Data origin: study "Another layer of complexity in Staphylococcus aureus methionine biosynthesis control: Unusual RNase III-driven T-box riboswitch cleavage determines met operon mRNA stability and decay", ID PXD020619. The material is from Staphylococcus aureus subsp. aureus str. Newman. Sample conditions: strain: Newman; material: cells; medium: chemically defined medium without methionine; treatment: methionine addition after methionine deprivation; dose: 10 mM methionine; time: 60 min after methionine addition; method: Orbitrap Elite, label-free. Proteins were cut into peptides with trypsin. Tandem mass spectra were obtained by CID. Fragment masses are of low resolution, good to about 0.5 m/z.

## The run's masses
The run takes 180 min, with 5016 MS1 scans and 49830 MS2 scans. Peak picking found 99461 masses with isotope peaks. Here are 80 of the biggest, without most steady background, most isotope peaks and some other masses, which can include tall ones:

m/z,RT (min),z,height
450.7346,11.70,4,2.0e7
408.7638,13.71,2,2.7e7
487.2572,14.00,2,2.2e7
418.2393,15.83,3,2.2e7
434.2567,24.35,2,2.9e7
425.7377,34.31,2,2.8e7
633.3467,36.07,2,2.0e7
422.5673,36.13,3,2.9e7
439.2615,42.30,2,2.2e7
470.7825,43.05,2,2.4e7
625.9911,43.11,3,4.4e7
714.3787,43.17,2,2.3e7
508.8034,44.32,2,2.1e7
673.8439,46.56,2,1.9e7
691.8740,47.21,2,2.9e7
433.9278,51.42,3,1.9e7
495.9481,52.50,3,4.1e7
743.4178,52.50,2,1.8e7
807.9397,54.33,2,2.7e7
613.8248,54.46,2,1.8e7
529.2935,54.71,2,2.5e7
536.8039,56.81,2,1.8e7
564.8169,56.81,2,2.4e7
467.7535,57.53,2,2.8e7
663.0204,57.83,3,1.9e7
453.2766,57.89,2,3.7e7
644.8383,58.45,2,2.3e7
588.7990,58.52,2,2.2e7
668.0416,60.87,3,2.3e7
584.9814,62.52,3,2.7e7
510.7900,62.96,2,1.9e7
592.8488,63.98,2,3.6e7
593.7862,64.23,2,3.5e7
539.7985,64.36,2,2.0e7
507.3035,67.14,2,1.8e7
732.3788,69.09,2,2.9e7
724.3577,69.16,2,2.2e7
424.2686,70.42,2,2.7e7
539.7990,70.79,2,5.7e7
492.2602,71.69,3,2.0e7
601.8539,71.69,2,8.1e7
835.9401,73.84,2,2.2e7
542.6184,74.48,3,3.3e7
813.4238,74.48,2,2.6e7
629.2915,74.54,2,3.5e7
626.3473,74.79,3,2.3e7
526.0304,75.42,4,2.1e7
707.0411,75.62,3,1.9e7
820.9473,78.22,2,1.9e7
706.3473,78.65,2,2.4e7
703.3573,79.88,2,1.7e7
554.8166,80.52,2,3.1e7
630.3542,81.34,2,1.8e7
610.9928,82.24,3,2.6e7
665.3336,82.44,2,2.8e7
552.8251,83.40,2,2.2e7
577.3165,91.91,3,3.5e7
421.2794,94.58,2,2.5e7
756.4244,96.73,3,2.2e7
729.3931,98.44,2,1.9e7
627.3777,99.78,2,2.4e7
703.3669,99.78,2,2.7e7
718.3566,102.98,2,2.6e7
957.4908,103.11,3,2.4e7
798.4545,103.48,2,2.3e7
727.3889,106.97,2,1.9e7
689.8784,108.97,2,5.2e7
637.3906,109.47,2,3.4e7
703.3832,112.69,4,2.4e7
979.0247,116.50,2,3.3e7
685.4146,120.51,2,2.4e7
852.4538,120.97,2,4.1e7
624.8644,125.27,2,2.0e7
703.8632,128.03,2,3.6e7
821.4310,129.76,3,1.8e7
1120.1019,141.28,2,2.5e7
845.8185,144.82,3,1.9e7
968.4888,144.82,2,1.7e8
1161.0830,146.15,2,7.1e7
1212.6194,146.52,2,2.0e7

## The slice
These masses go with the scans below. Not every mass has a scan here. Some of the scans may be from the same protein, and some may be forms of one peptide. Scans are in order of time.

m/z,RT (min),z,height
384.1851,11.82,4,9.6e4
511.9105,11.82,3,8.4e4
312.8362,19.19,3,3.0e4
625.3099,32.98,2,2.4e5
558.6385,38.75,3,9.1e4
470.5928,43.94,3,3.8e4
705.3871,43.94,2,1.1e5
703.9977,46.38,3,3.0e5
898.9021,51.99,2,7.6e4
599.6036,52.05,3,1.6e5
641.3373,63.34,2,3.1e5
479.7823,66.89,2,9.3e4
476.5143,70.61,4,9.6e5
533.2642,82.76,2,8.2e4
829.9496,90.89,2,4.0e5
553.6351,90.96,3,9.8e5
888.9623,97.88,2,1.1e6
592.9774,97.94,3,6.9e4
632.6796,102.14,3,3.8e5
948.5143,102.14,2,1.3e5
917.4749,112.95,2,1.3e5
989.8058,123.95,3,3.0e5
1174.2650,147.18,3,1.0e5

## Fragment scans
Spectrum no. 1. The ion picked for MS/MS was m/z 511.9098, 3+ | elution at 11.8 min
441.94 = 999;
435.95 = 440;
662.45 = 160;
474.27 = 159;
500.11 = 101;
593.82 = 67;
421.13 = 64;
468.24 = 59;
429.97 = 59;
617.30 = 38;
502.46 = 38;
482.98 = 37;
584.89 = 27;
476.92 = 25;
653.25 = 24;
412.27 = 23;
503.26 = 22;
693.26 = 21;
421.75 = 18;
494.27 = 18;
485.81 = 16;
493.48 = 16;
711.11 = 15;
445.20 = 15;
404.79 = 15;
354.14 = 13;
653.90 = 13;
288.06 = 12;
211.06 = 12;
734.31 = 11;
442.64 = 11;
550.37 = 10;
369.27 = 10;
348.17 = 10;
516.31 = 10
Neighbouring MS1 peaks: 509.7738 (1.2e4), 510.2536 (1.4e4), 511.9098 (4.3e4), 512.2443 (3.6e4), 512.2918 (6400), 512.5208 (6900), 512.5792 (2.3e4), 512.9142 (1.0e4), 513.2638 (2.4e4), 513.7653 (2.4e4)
Ion assignments: 617.30 [y5], 421.13 [y7^2+ +SH], 593.82 [y10^2+ +SEE], 662.45 [y11^2+ +H], 441.94 [y11^3+], 474.27 [y12^3+ +P], 693.26 [b6], 412.27 [y7-H2O^2+], 476.92 [y8-H2O^2+], 584.89 [y10-H2O^2+], 653.25 [y11-H2O^2+], 435.95 [y11-H2O^3+]
Putative peptide: LPHSEESHTFHGR (secure)

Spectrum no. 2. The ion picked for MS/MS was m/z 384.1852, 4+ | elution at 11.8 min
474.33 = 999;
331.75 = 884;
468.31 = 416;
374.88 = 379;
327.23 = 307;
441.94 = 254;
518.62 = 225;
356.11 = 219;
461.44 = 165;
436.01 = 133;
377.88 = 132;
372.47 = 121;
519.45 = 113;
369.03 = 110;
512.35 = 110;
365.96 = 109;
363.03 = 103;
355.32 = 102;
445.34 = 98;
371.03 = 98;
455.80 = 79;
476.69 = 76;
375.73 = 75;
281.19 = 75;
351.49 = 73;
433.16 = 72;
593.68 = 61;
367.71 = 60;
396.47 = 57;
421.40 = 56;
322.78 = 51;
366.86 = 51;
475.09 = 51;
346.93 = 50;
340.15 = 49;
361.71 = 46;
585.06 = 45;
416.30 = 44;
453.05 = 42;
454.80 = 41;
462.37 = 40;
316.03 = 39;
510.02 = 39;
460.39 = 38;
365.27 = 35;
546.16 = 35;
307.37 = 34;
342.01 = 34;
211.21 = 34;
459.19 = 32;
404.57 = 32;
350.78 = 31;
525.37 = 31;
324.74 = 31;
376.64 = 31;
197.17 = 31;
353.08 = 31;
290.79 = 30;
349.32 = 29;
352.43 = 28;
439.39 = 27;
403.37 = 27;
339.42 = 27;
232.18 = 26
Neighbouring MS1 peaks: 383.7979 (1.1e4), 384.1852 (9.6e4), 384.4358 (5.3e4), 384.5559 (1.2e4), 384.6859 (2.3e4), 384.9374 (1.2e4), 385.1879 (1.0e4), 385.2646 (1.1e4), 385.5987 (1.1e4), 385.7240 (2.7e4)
Ion assignments: 232.18 [y2 +GR], 377.88 [y6^2+], 441.94 [y11^3+], 474.33 [y12^3+ +P], 211.21 [b2 +LP], 369.03 [y3 or y6-H2O^2+]
Putative peptide: LPHSEESHTFHGR (secure)

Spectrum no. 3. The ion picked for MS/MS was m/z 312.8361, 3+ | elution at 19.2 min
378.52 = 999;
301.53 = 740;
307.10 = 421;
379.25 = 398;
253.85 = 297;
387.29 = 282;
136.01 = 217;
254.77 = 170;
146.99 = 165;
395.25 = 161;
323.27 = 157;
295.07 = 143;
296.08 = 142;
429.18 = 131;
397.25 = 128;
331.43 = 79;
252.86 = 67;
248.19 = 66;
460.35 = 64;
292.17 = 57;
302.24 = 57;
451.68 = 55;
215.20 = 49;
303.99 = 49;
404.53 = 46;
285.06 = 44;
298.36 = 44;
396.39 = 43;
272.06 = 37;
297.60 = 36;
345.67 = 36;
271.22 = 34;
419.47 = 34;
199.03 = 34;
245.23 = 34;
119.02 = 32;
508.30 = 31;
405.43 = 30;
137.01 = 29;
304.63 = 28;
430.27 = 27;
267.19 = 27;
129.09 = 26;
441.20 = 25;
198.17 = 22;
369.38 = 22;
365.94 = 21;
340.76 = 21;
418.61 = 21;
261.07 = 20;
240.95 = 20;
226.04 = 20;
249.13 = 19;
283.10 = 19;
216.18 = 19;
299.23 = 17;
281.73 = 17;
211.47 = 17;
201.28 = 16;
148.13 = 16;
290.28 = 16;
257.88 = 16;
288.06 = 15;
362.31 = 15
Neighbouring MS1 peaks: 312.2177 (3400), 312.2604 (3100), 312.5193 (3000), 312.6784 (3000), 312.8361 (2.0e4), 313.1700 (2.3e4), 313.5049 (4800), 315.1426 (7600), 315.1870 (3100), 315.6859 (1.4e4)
Ion assignments: 146.99 [y1 +K], 248.19 [y2 +T], 395.25 [y3 +F], 508.30 [y4 +L], 323.27 [y5^2+ +H], 292.17 [b2 +YQ], 429.18 [b3 +H], 307.10 [precursor-H2O^3+], 136.01 [Y immonium], 396.39 [y3 isotope], 430.27 [b3 isotope]
Putative peptide: YQHLFTK (secure)

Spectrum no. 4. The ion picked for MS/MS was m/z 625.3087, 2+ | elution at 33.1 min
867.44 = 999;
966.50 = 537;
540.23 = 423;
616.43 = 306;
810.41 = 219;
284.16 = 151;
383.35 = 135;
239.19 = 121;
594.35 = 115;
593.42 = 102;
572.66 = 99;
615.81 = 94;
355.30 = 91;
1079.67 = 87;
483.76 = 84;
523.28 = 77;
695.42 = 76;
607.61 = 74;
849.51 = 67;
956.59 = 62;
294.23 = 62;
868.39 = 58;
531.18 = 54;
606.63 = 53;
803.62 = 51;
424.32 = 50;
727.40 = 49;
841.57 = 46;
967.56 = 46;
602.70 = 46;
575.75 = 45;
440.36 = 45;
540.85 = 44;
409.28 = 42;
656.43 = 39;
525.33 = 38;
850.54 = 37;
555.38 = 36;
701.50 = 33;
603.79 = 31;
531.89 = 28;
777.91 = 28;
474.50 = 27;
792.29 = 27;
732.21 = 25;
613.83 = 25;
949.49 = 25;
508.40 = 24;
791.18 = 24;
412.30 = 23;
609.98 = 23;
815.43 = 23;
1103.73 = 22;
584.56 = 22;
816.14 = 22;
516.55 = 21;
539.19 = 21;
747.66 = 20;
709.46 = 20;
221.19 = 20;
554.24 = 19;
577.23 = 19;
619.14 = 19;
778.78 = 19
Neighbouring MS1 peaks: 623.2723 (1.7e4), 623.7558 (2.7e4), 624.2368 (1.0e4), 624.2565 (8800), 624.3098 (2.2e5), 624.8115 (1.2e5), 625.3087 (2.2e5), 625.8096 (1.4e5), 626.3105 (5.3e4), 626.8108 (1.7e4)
Ion assignments: 294.23 [y2 +M[Oxidation]K], 409.28 [y3 +D], 523.28 [y4 +N], 594.35 [y5 +A], 695.42 [y6 +T], 810.41 [y7 +D], 867.44 [y8 +G], 966.50 [y9 +V], 483.76 [y9^2+], 1079.67 [y10 +I], 540.23 [y10^2+], 284.16 [b3 +VAI], 383.35 [b4 +V], 440.36 [b5 +G], 555.38 [b6 +D], 656.43 [b7 +T], 727.40 [b8 +A], 841.57 [b9 +N], 956.59 [b10 +D], 1103.73 [b11 +M[Oxidation]], 849.51 [y8-H2O], 949.49 [y9-NH3], 709.46 [b8-H2O], 355.30 [a4], 412.30 [a5], 616.43 [precursor-H2O^2+], 850.54 [y8-H2O isotope], 868.39 [y8 isotope], 967.56 [y9 isotope]
Putative peptide: VAIVGDTANDM[Oxidation]K (secure)

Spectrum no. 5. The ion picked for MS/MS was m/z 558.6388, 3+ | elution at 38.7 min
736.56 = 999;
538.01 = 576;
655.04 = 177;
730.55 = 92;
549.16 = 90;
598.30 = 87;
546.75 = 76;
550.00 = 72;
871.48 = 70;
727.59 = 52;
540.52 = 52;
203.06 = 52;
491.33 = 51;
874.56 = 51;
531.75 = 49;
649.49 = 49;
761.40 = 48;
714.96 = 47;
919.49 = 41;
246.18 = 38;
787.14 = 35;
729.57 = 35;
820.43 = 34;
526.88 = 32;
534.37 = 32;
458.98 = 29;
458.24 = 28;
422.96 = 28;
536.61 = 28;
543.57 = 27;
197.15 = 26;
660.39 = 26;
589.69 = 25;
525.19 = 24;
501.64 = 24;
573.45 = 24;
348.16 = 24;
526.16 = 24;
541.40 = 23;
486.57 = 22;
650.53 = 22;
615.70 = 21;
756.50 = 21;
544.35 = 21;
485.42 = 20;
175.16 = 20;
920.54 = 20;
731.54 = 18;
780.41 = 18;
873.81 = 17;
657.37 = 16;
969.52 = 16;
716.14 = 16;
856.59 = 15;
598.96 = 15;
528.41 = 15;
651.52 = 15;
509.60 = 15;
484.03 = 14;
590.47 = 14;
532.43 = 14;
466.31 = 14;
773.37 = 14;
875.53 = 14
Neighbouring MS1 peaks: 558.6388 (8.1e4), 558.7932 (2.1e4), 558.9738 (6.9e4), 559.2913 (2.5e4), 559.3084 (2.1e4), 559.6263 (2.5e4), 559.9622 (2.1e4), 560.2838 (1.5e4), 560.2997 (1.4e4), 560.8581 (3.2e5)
Ion assignments: 485.42 [y4], 534.37 [y9^2+], 598.30 [y10^2+ +Q], 655.04 [y11^2+ +L], 736.56 [y12^2+ +Y], 787.14 [y13^2+ +T], 203.06 [b2 +TT], 348.16 [b3-H2O], 175.16 [a2]
Putative peptide: TTYLQTWHGTPLKK (uncertain); or TTYIQTWHGTPLKK (uncertain)
The I/L forms fit the peaks equally well.

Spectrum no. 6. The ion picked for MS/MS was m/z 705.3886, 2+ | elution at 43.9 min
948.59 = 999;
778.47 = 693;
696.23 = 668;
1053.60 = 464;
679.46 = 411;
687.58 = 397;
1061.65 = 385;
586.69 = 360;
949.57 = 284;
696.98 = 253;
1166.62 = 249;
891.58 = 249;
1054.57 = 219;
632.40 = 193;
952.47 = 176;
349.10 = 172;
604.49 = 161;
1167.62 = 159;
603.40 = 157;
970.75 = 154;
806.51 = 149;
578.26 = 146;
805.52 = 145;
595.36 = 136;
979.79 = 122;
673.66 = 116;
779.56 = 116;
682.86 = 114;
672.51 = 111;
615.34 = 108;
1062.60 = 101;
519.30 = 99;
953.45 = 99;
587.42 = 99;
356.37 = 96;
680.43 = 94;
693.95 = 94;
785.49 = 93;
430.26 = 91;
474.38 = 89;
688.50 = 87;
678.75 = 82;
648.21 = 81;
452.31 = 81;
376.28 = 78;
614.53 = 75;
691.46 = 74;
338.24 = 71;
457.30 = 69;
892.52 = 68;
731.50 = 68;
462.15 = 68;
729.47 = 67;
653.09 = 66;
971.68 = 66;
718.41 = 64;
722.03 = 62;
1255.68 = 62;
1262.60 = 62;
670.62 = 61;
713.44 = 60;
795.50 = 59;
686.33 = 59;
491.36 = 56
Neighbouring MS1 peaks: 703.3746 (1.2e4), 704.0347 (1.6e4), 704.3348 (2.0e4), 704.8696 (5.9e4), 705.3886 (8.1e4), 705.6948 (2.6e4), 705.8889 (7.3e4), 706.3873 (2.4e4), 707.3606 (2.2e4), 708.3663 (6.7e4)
Ion assignments: 376.28 [y3 +TKK], 491.36 [y4 +D], 578.26 [y5 +S], 679.46 [y6 +T], 778.47 [y7 +V], 891.58 [y8 +I], 948.59 [y9 +G], 1061.65 [y10 +L], 595.36 [y11^2+ +Q], 349.10 [b3 +GYQ], 462.15 [b4 +L], 519.30 [b5 +G], 632.40 [b6 +I], 731.50 [b7 +V], 615.34 [b6-NH3], 713.44 [b7-H2O], 696.23 [precursor-H2O^2+], 680.43 [y6 isotope], 779.56 [y7 isotope], 892.52 [y8 isotope], 949.57 [y9 isotope], 1062.60 [y10 isotope]
Putative peptide: GYQLGIVTSDTKK (secure)

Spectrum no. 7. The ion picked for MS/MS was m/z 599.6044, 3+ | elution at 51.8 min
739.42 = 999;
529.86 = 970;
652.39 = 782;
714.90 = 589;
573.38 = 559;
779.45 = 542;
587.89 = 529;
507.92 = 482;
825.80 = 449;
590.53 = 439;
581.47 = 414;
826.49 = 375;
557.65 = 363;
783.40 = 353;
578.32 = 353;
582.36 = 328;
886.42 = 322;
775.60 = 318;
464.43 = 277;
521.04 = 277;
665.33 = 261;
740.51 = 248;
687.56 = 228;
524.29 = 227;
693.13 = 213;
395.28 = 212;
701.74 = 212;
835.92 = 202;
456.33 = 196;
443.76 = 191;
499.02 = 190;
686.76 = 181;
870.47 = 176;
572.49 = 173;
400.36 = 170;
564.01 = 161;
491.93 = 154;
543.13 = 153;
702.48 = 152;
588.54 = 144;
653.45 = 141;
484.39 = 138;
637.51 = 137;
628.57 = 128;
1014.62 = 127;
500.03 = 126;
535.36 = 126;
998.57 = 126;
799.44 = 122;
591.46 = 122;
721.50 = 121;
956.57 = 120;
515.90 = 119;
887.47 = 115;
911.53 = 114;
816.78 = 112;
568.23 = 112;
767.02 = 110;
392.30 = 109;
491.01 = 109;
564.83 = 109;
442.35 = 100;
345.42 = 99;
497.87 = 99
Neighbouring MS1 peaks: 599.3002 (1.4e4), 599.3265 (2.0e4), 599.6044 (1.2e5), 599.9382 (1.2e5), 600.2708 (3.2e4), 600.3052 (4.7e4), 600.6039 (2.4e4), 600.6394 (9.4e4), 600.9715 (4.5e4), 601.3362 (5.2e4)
Ion assignments: 524.29 [y4], 739.42 [y6 +SQ], 886.42 [y7 +M[Oxidation]], 443.76 [y7^2+], 507.92 [y8^2+ +Q], 870.47 [y15^2+], 783.40 [b8], 392.30 [b8^2+], 911.53 [b9 +Q], 456.33 [b9^2+], 529.86 [b10^2+ +M[Oxidation]], 637.51 [b12^2+ +SQ], 775.60 [b14^2+ +EF], 825.80 [b15^2+ +T], 395.28 [y3 or b4], 573.38 [y9^2+ or b11^2+], 652.39 [y5 or b7], 701.74 [y12^2+ or b13^2+], 740.51 [y6 isotope], 887.47 [y7 isotope]
Putative peptide: GHSLGEAMQM[Oxidation]SQEFTK (probable); or GHSLGEAM[Oxidation]QMSQEFTK (outside chance)
Localization is not certain.

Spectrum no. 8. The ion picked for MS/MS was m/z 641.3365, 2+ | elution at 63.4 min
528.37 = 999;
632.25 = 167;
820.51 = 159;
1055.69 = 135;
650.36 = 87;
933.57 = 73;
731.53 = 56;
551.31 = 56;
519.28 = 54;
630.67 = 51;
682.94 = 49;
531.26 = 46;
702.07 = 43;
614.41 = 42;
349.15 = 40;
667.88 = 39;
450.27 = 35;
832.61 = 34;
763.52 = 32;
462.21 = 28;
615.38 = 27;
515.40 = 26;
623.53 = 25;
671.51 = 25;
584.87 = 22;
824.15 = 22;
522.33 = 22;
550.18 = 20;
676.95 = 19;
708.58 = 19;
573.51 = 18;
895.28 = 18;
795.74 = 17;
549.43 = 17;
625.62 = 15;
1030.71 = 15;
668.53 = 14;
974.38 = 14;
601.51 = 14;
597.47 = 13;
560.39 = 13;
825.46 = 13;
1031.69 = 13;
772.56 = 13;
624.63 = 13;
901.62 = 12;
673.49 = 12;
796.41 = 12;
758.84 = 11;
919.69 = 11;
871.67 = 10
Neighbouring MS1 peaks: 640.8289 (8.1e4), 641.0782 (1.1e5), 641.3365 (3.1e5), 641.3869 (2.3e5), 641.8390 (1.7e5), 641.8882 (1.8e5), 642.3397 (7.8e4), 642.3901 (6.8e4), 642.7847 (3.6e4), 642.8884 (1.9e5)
Relative to scan 6, the neutral mass is about 128.10 Da lighter. Recurring here: scan 6's b3, b4, b5 and b7. Moved by the same mass: that scan's y5 to 450.27 (y4 here), y6 to 551.31 (y5 here), y7 to 650.36 (y6 here), y8 to 763.52 (y7 here), y9 to 820.51 (y8 here).
Ion assignments: 450.27 [y4], 551.31 [y5 +T], 650.36 [y6 +V], 763.52 [y7 +I], 820.51 [y8 +G], 933.57 [y9 +L], 531.26 [y10^2+ +Q], 349.15 [b3 +GYQ], 462.21 [b4 +L], 519.28 [b5 +G], 731.53 [b7 +IV], 832.61 [b8 +T], 522.33 [y10-H2O^2+], 614.41 [b6-H2O]
Putative peptide: GYQLGIVTSDTK (secure)

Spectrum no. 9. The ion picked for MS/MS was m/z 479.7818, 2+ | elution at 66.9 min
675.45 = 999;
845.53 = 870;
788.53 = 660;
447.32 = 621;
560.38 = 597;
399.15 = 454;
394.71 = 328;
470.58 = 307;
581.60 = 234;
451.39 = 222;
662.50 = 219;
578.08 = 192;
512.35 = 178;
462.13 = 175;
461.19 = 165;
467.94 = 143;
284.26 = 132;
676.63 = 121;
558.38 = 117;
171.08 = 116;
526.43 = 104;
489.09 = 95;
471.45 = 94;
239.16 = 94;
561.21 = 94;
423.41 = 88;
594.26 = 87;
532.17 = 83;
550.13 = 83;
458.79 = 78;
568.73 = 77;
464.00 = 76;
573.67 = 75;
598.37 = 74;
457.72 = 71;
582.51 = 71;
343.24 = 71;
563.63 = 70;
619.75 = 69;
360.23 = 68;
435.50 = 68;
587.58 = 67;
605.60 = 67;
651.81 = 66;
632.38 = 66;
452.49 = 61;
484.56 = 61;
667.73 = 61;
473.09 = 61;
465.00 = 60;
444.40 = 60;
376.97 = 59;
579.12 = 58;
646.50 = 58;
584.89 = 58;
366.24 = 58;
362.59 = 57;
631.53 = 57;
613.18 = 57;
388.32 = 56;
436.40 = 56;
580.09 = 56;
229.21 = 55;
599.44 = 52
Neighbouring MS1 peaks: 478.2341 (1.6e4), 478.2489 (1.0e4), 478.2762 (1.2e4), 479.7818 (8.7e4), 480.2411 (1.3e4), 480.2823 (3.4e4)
Ion assignments: 360.23 [y3 +NVK], 447.32 [y4 +S], 560.38 [y5 +I], 675.45 [y6 +D], 788.53 [y7 +L], 394.71 [y7^2+], 845.53 [y8 +G], 423.41 [y8^2+], 171.08 [b2 +IG], 284.26 [b3 +L], 399.15 [b4 +D], 512.35 [b5 +I], 229.21 [y2-NH3], 343.24 [y3-NH3], 470.58 [precursor-H2O^2+], 561.21 [y5 isotope], 676.63 [y6 isotope]
Putative peptide: IGLDISNVK (secure)

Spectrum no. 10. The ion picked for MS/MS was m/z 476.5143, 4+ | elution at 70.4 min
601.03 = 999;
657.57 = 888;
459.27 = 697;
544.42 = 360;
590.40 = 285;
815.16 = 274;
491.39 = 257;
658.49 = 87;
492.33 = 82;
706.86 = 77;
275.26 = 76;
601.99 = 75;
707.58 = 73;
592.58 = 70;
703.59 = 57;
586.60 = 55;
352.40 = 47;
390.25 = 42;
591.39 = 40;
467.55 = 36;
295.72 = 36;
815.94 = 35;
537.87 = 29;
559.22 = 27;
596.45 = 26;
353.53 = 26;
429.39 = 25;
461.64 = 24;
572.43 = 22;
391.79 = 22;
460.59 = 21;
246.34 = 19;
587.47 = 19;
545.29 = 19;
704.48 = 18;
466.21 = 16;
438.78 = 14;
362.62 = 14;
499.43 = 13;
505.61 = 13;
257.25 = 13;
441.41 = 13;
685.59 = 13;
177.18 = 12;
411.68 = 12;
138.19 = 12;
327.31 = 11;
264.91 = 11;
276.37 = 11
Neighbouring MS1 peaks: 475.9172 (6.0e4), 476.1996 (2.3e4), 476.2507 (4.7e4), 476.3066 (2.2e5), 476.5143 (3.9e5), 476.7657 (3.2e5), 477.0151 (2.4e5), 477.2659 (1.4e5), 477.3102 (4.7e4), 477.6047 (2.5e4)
Ion assignments: 590.40 [y6], 295.72 [y6^2+], 703.59 [y7 +L], 352.40 [y7^2+], 559.22 [b6], 601.03 [b13^2+], 657.57 [b14^2+ +L], 572.43 [y6-H2O], 591.39 [y6 isotope], 704.48 [y7 isotope]
Putative peptide: TASNANLGMAIGVLTGIATK (uncertain)

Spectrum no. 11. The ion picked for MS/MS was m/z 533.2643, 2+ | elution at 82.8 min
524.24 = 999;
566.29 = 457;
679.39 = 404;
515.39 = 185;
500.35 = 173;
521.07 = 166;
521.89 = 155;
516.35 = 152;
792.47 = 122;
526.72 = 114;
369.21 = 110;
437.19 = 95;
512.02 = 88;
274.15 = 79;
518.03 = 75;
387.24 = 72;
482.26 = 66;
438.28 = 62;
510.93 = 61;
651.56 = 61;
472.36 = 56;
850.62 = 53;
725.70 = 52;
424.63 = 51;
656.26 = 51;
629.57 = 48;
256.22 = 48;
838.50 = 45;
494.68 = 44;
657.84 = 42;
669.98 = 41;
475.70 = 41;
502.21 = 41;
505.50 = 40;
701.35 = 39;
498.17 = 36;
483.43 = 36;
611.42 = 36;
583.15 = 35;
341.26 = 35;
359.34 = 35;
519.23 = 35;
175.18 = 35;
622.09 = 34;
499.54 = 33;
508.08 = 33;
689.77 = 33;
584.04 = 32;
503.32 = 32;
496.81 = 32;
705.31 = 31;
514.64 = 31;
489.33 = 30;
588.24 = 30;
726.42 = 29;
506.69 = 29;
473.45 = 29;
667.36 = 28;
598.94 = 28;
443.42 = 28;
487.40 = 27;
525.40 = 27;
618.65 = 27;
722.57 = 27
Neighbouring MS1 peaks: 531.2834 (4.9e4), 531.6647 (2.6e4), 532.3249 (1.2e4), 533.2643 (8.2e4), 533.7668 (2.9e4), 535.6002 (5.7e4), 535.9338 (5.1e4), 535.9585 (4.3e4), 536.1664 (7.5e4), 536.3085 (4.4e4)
Ion assignments: 175.18 [y1 +R], 437.19 [y3 +FD], 566.29 [y4 +E], 679.39 [y5 +I], 792.47 [y6 +L], 274.15 [b3 +DGT], 387.24 [b4 +L], 500.35 [b5 +I], 256.22 [b3-H2O], 369.21 [b4-H2O], 482.26 [b5-H2O], 611.42 [b6-H2O], 472.36 [a5], 524.24 [precursor-H2O^2+]
Putative peptide: DGTLIEFDR (secure)

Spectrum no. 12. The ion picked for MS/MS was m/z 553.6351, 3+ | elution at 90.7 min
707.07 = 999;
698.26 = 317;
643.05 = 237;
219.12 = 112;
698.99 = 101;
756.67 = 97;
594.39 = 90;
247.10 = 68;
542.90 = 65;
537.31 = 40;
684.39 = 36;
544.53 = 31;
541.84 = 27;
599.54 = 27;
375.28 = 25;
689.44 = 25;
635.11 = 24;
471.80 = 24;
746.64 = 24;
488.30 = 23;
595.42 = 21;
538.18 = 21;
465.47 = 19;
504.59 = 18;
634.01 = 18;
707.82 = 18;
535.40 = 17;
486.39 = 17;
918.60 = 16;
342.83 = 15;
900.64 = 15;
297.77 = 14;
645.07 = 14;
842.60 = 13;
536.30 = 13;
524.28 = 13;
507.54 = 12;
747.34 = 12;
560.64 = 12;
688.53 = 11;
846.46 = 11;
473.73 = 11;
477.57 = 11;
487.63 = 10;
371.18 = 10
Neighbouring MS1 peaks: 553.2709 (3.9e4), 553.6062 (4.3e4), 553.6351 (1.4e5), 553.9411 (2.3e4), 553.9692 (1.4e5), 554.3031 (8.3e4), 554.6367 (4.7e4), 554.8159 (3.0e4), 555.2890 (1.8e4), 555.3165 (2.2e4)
Ion assignments: 594.39 [y5], 542.90 [y9^2+], 599.54 [y10^2+ +L], 643.05 [y11^2+ +S], 707.07 [y12^2+ +Q], 471.80 [y12^3+], 756.67 [y13^2+ +V], 247.10 [b2 +FV], 375.28 [b3 +Q], 219.12 [a2], 698.26 [y12-H2O^2+ or y12-NH3^2+], 595.42 [y5 isotope]
Putative peptide: FVQSLLETFPVHNK (secure)

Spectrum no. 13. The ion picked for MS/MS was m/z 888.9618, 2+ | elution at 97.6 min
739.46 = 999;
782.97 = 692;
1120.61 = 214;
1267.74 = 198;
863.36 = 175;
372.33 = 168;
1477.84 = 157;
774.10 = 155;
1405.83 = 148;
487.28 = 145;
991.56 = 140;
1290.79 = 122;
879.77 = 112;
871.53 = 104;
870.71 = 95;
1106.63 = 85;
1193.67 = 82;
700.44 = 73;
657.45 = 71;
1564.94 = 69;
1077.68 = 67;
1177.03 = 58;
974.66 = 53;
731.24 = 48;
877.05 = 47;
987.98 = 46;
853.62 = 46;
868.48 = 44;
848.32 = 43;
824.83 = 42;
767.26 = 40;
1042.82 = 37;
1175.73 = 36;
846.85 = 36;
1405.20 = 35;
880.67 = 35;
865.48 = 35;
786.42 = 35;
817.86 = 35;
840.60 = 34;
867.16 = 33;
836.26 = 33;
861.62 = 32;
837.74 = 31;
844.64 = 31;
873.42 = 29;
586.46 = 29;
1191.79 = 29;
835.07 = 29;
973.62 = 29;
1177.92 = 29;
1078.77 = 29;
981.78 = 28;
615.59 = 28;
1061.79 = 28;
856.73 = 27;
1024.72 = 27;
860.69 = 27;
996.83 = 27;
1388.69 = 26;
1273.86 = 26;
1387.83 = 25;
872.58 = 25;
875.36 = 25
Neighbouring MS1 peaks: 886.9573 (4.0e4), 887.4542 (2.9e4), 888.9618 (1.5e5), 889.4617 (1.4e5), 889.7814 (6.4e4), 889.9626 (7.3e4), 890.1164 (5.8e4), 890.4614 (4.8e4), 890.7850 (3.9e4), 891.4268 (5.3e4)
Ion assignments: 372.33 [y3 +PQK], 487.28 [y4 +D], 586.46 [y5 +V], 700.44 [y6 +N], 863.36 [y7 +Y], 991.56 [y8 +Q], 1120.61 [y9 +E], 1267.74 [y10 +F], 1477.84 [y12 +PL], 739.46 [y12^2+], 1564.94 [y13 +S], 782.97 [y13^2+], 657.45 [b6], 786.42 [b7 +E], 1077.68 [b9 +QY], 1191.79 [b10 +N], 1290.79 [b11 +V], 1405.83 [b12 +D], 973.62 [y8-H2O], 974.66 [y8-NH3], 774.10 [y13-H2O^2+], 1273.86 [b11-NH3], 1387.83 [b12-H2O], 1388.69 [b12-NH3], 879.77 [precursor-H2O^2+], 1078.77 [b9 isotope]
Putative peptide: VLSPLFEQYNVDPQK (secure)

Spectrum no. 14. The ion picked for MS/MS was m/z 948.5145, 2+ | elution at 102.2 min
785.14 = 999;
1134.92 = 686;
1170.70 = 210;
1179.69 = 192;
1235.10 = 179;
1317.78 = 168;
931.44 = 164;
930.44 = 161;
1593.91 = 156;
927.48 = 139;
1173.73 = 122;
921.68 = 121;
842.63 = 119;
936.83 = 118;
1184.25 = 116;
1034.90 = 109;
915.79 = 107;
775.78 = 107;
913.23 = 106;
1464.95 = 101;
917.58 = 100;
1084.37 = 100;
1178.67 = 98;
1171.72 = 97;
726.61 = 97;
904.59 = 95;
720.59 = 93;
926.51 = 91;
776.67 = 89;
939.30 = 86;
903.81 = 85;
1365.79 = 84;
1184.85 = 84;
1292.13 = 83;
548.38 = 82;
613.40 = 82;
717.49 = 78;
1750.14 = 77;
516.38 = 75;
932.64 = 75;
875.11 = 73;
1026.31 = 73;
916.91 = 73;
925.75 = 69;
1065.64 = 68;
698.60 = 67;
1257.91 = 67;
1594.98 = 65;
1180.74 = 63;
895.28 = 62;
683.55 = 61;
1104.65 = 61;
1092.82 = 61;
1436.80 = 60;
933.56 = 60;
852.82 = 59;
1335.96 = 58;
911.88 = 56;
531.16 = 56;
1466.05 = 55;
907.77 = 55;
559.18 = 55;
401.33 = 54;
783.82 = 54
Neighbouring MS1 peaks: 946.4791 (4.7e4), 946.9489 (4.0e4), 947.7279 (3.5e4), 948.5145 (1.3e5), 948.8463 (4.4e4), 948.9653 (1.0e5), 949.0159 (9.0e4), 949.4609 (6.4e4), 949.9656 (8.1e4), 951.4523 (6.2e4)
Ion assignments: 717.49 [y6], 1170.70 [y10], 720.59 [y12^2+ +RI], 785.14 [y13^2+ +E], 842.63 [y14^2+ +D], 613.40 [b5], 726.61 [b6 +I], 1065.64 [b9 +PEI], 1179.69 [b10 +N], 1365.79 [b11 +W], 683.55 [b11^2+], 1464.95 [b12 +V], 1593.91 [b13 +E], 1750.14 [b15 +GV], 926.51 [y8-H2O], 927.48 [y8-NH3], 698.60 [a6], 1436.80 [a12], 1171.72 [y10 isotope], 1180.74 [b10 isotope], 1466.05 [b12 isotope], 1594.98 [b13 isotope]
Putative peptide: LVDERIPEINWVEGVK (secure)

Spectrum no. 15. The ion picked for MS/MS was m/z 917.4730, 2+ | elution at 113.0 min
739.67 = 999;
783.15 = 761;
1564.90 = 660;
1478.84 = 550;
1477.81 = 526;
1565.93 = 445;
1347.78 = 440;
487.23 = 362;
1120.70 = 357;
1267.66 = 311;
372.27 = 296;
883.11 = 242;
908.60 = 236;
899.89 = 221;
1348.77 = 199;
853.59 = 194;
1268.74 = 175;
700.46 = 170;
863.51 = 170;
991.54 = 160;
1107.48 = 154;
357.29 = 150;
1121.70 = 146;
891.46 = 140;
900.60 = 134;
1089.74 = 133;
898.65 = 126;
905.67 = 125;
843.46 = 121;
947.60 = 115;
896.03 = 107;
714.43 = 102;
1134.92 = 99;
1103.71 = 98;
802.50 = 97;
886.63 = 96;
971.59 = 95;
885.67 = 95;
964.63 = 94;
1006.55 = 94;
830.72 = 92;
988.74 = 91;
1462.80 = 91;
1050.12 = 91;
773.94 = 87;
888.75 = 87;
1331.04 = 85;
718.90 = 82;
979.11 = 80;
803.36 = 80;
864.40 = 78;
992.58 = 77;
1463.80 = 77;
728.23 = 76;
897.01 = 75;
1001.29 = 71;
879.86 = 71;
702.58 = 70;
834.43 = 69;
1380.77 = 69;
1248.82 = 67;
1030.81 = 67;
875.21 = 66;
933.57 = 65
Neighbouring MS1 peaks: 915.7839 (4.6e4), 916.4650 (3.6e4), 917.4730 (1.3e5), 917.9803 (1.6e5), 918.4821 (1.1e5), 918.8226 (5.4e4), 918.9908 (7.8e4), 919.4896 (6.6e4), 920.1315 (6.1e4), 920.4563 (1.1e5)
Relative to scan 13, the neutral mass is about 57.02 Da heavier. Recurring here: that scan's y7, y8, y9, y10, y12, y12^2+, y13 and y13^2+. Moved by the same mass: scan 13's b6 to 714.43, b7 to 843.46, b10 to 1248.82, b11 to 1347.78, b12 to 1462.80.
Ion assignments: 372.27 [y3 +PQK], 487.23 [y4 +D], 700.46 [y6 +NV], 863.51 [y7 +Y], 991.54 [y8 +Q], 1120.70 [y9 +E], 1267.66 [y10 +F], 1380.77 [y11 +L], 1477.81 [y12 +P], 739.67 [y12^2+], 1564.90 [y13 +S], 783.15 [y13^2+], 357.29 [b3 +[Carbamidomethyl]-VLS], 714.43 [b6 +PLF], 843.46 [b7 +E], 971.59 [b8 +Q], 1248.82 [b10 +YN], 1347.78 [b11 +V], 1462.80 [b12 +D], 773.94 [y13-H2O^2+], 908.60 [precursor-H2O^2+], 864.40 [y7 isotope], 992.58 [y8 isotope], 1121.70 [y9 isotope], 1268.74 [y10 isotope], 1348.77 [b11 isotope], 1463.80 [b12 isotope], 1478.84 [y12 isotope], 1565.93 [y13 isotope]
Putative peptide: [Carbamidomethyl]-VLSPLFEQYNVDPQK (favoured)

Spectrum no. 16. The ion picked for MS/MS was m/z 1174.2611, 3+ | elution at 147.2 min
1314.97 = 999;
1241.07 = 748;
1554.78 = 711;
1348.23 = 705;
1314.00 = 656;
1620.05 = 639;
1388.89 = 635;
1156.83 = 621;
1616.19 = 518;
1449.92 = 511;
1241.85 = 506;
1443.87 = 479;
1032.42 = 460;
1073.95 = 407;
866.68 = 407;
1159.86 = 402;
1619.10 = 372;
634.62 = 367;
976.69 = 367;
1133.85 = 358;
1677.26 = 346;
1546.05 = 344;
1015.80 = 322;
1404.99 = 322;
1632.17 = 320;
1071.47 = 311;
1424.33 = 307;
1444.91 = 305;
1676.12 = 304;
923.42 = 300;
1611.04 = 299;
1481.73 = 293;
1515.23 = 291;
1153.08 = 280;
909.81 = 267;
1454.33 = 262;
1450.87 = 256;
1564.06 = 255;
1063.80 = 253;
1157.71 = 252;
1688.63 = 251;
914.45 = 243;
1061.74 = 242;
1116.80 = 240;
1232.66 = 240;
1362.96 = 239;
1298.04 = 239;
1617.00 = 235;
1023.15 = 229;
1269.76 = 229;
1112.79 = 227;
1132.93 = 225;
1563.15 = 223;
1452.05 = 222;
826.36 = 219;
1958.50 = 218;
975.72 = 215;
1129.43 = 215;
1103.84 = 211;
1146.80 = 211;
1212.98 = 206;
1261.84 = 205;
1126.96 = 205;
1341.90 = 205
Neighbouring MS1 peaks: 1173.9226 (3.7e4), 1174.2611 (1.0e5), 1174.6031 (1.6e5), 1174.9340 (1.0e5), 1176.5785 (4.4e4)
Ion assignments: 1061.74 [y9], 1261.84 [y11 +EA], 1449.92 [y13 +ST], 1676.12 [y15 +II], 1269.76 [y23^2+], 1388.89 [y25^2+ +HT], 1424.33 [y26^2+ +A], 1554.78 [y28^2+ +FL], 866.68 [b16^2+], 923.42 [b17^2+ +L], 1404.99 [b26^2+], 1023.15 [b28^3+ +EK], 914.45 [b17-H2O^2+], 1450.87 [y13 isotope], 1677.26 [y15 isotope]
Putative peptide: GVEQFLAHTN[Deamidated]ATSLFDLIISTEADAYEKPNPK (outside chance); or GVEQFLAHTNATSLFDLIISTEADAYEKPNPK with an M+1 precursor (outside chance); or GVEQFLAHTNATSLFDLIISTEADAYEKPN[Deamidated]PK (outside chance)

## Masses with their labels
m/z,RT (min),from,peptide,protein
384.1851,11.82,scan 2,LPHSEESHTFHGR,Uncharacterized protein (A0A0H3KAS3)
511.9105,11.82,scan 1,LPHSEESHTFHGR,Uncharacterized protein (A0A0H3KAS3)
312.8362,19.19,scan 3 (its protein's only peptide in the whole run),YQHLFTK,Uncharacterized protein (A0A0H3KDX1) (rests on one peptide)
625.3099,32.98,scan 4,VAIVGDTANDM[Oxidation]K,Haloacid dehalogenase-like hydrolase (A0A0H3K6G3)
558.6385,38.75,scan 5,TTYLQTWHGTPLKK (I or L uncertain),Uncharacterized protein (A0A0H3K6J0)
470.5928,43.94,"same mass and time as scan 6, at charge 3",GYQLGIVTSDTKK,Haloacid dehalogenase-like hydrolase (A0A0H3K6G3)
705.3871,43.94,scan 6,GYQLGIVTSDTKK,Haloacid dehalogenase-like hydrolase (A0A0H3K6G3)
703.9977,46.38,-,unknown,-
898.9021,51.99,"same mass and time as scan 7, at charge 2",GHSLGEAMQM[Oxidation]SQEFTK (site uncertain),nifU
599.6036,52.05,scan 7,GHSLGEAMQM[Oxidation]SQEFTK (site uncertain),nifU
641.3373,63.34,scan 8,GYQLGIVTSDTK,Haloacid dehalogenase-like hydrolase (A0A0H3K6G3)
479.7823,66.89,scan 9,IGLDISNVK,Uncharacterized protein (A0A0H3K6J0)
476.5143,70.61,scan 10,TASNANLGMAIGVLTGIATK (uncertain),"Haloacid dehalogenase-like hydrolase (A0A0H3K6G3), if the peptide is right"
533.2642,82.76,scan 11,DGTLIEFDR,Haloacid dehalogenase-like hydrolase (A0A0H3K6G3)
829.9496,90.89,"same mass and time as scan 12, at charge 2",FVQSLLETFPVHNK,Haloacid dehalogenase-like hydrolase (A0A0H3K6G3)
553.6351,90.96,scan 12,FVQSLLETFPVHNK,Haloacid dehalogenase-like hydrolase (A0A0H3K6G3)
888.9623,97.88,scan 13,VLSPLFEQYNVDPQK,Haloacid dehalogenase-like hydrolase (A0A0H3K6G3)
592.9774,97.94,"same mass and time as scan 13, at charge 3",VLSPLFEQYNVDPQK,Haloacid dehalogenase-like hydrolase (A0A0H3K6G3)
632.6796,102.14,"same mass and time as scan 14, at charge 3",LVDERIPEINWVEGVK,Haloacid dehalogenase-like hydrolase (A0A0H3K6G3)
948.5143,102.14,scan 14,LVDERIPEINWVEGVK,Haloacid dehalogenase-like hydrolase (A0A0H3K6G3)
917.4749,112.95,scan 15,[Carbamidomethyl]-VLSPLFEQYNVDPQK (uncertain),"Haloacid dehalogenase-like hydrolase (A0A0H3K6G3), if the peptide is right"
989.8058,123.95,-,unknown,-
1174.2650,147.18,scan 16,GVEQFLAHTN[Deamidated]ATSLFDLIISTEADAYEKPNPK (only a guess),"Haloacid dehalogenase-like hydrolase (A0A0H3K6G3), if the peptide is right"

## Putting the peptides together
- Scans 4, 6, 8, 11, 12, 13 and 14: 7 peptides of Haloacid dehalogenase-like hydrolase (NWMN_0517, A0A0H3K6G3). These scans cover residues 9-17, 26-39, 90-105, 115-127 and 160-186 of its 227 residues. Scans 10, 15 and 16 may belong here too.
- Scans 5 and 9: 2 peptides of Uncharacterized protein (NWMN_0188, A0A0H3K6J0). These scans cover residues 112-134 of its 389 residues.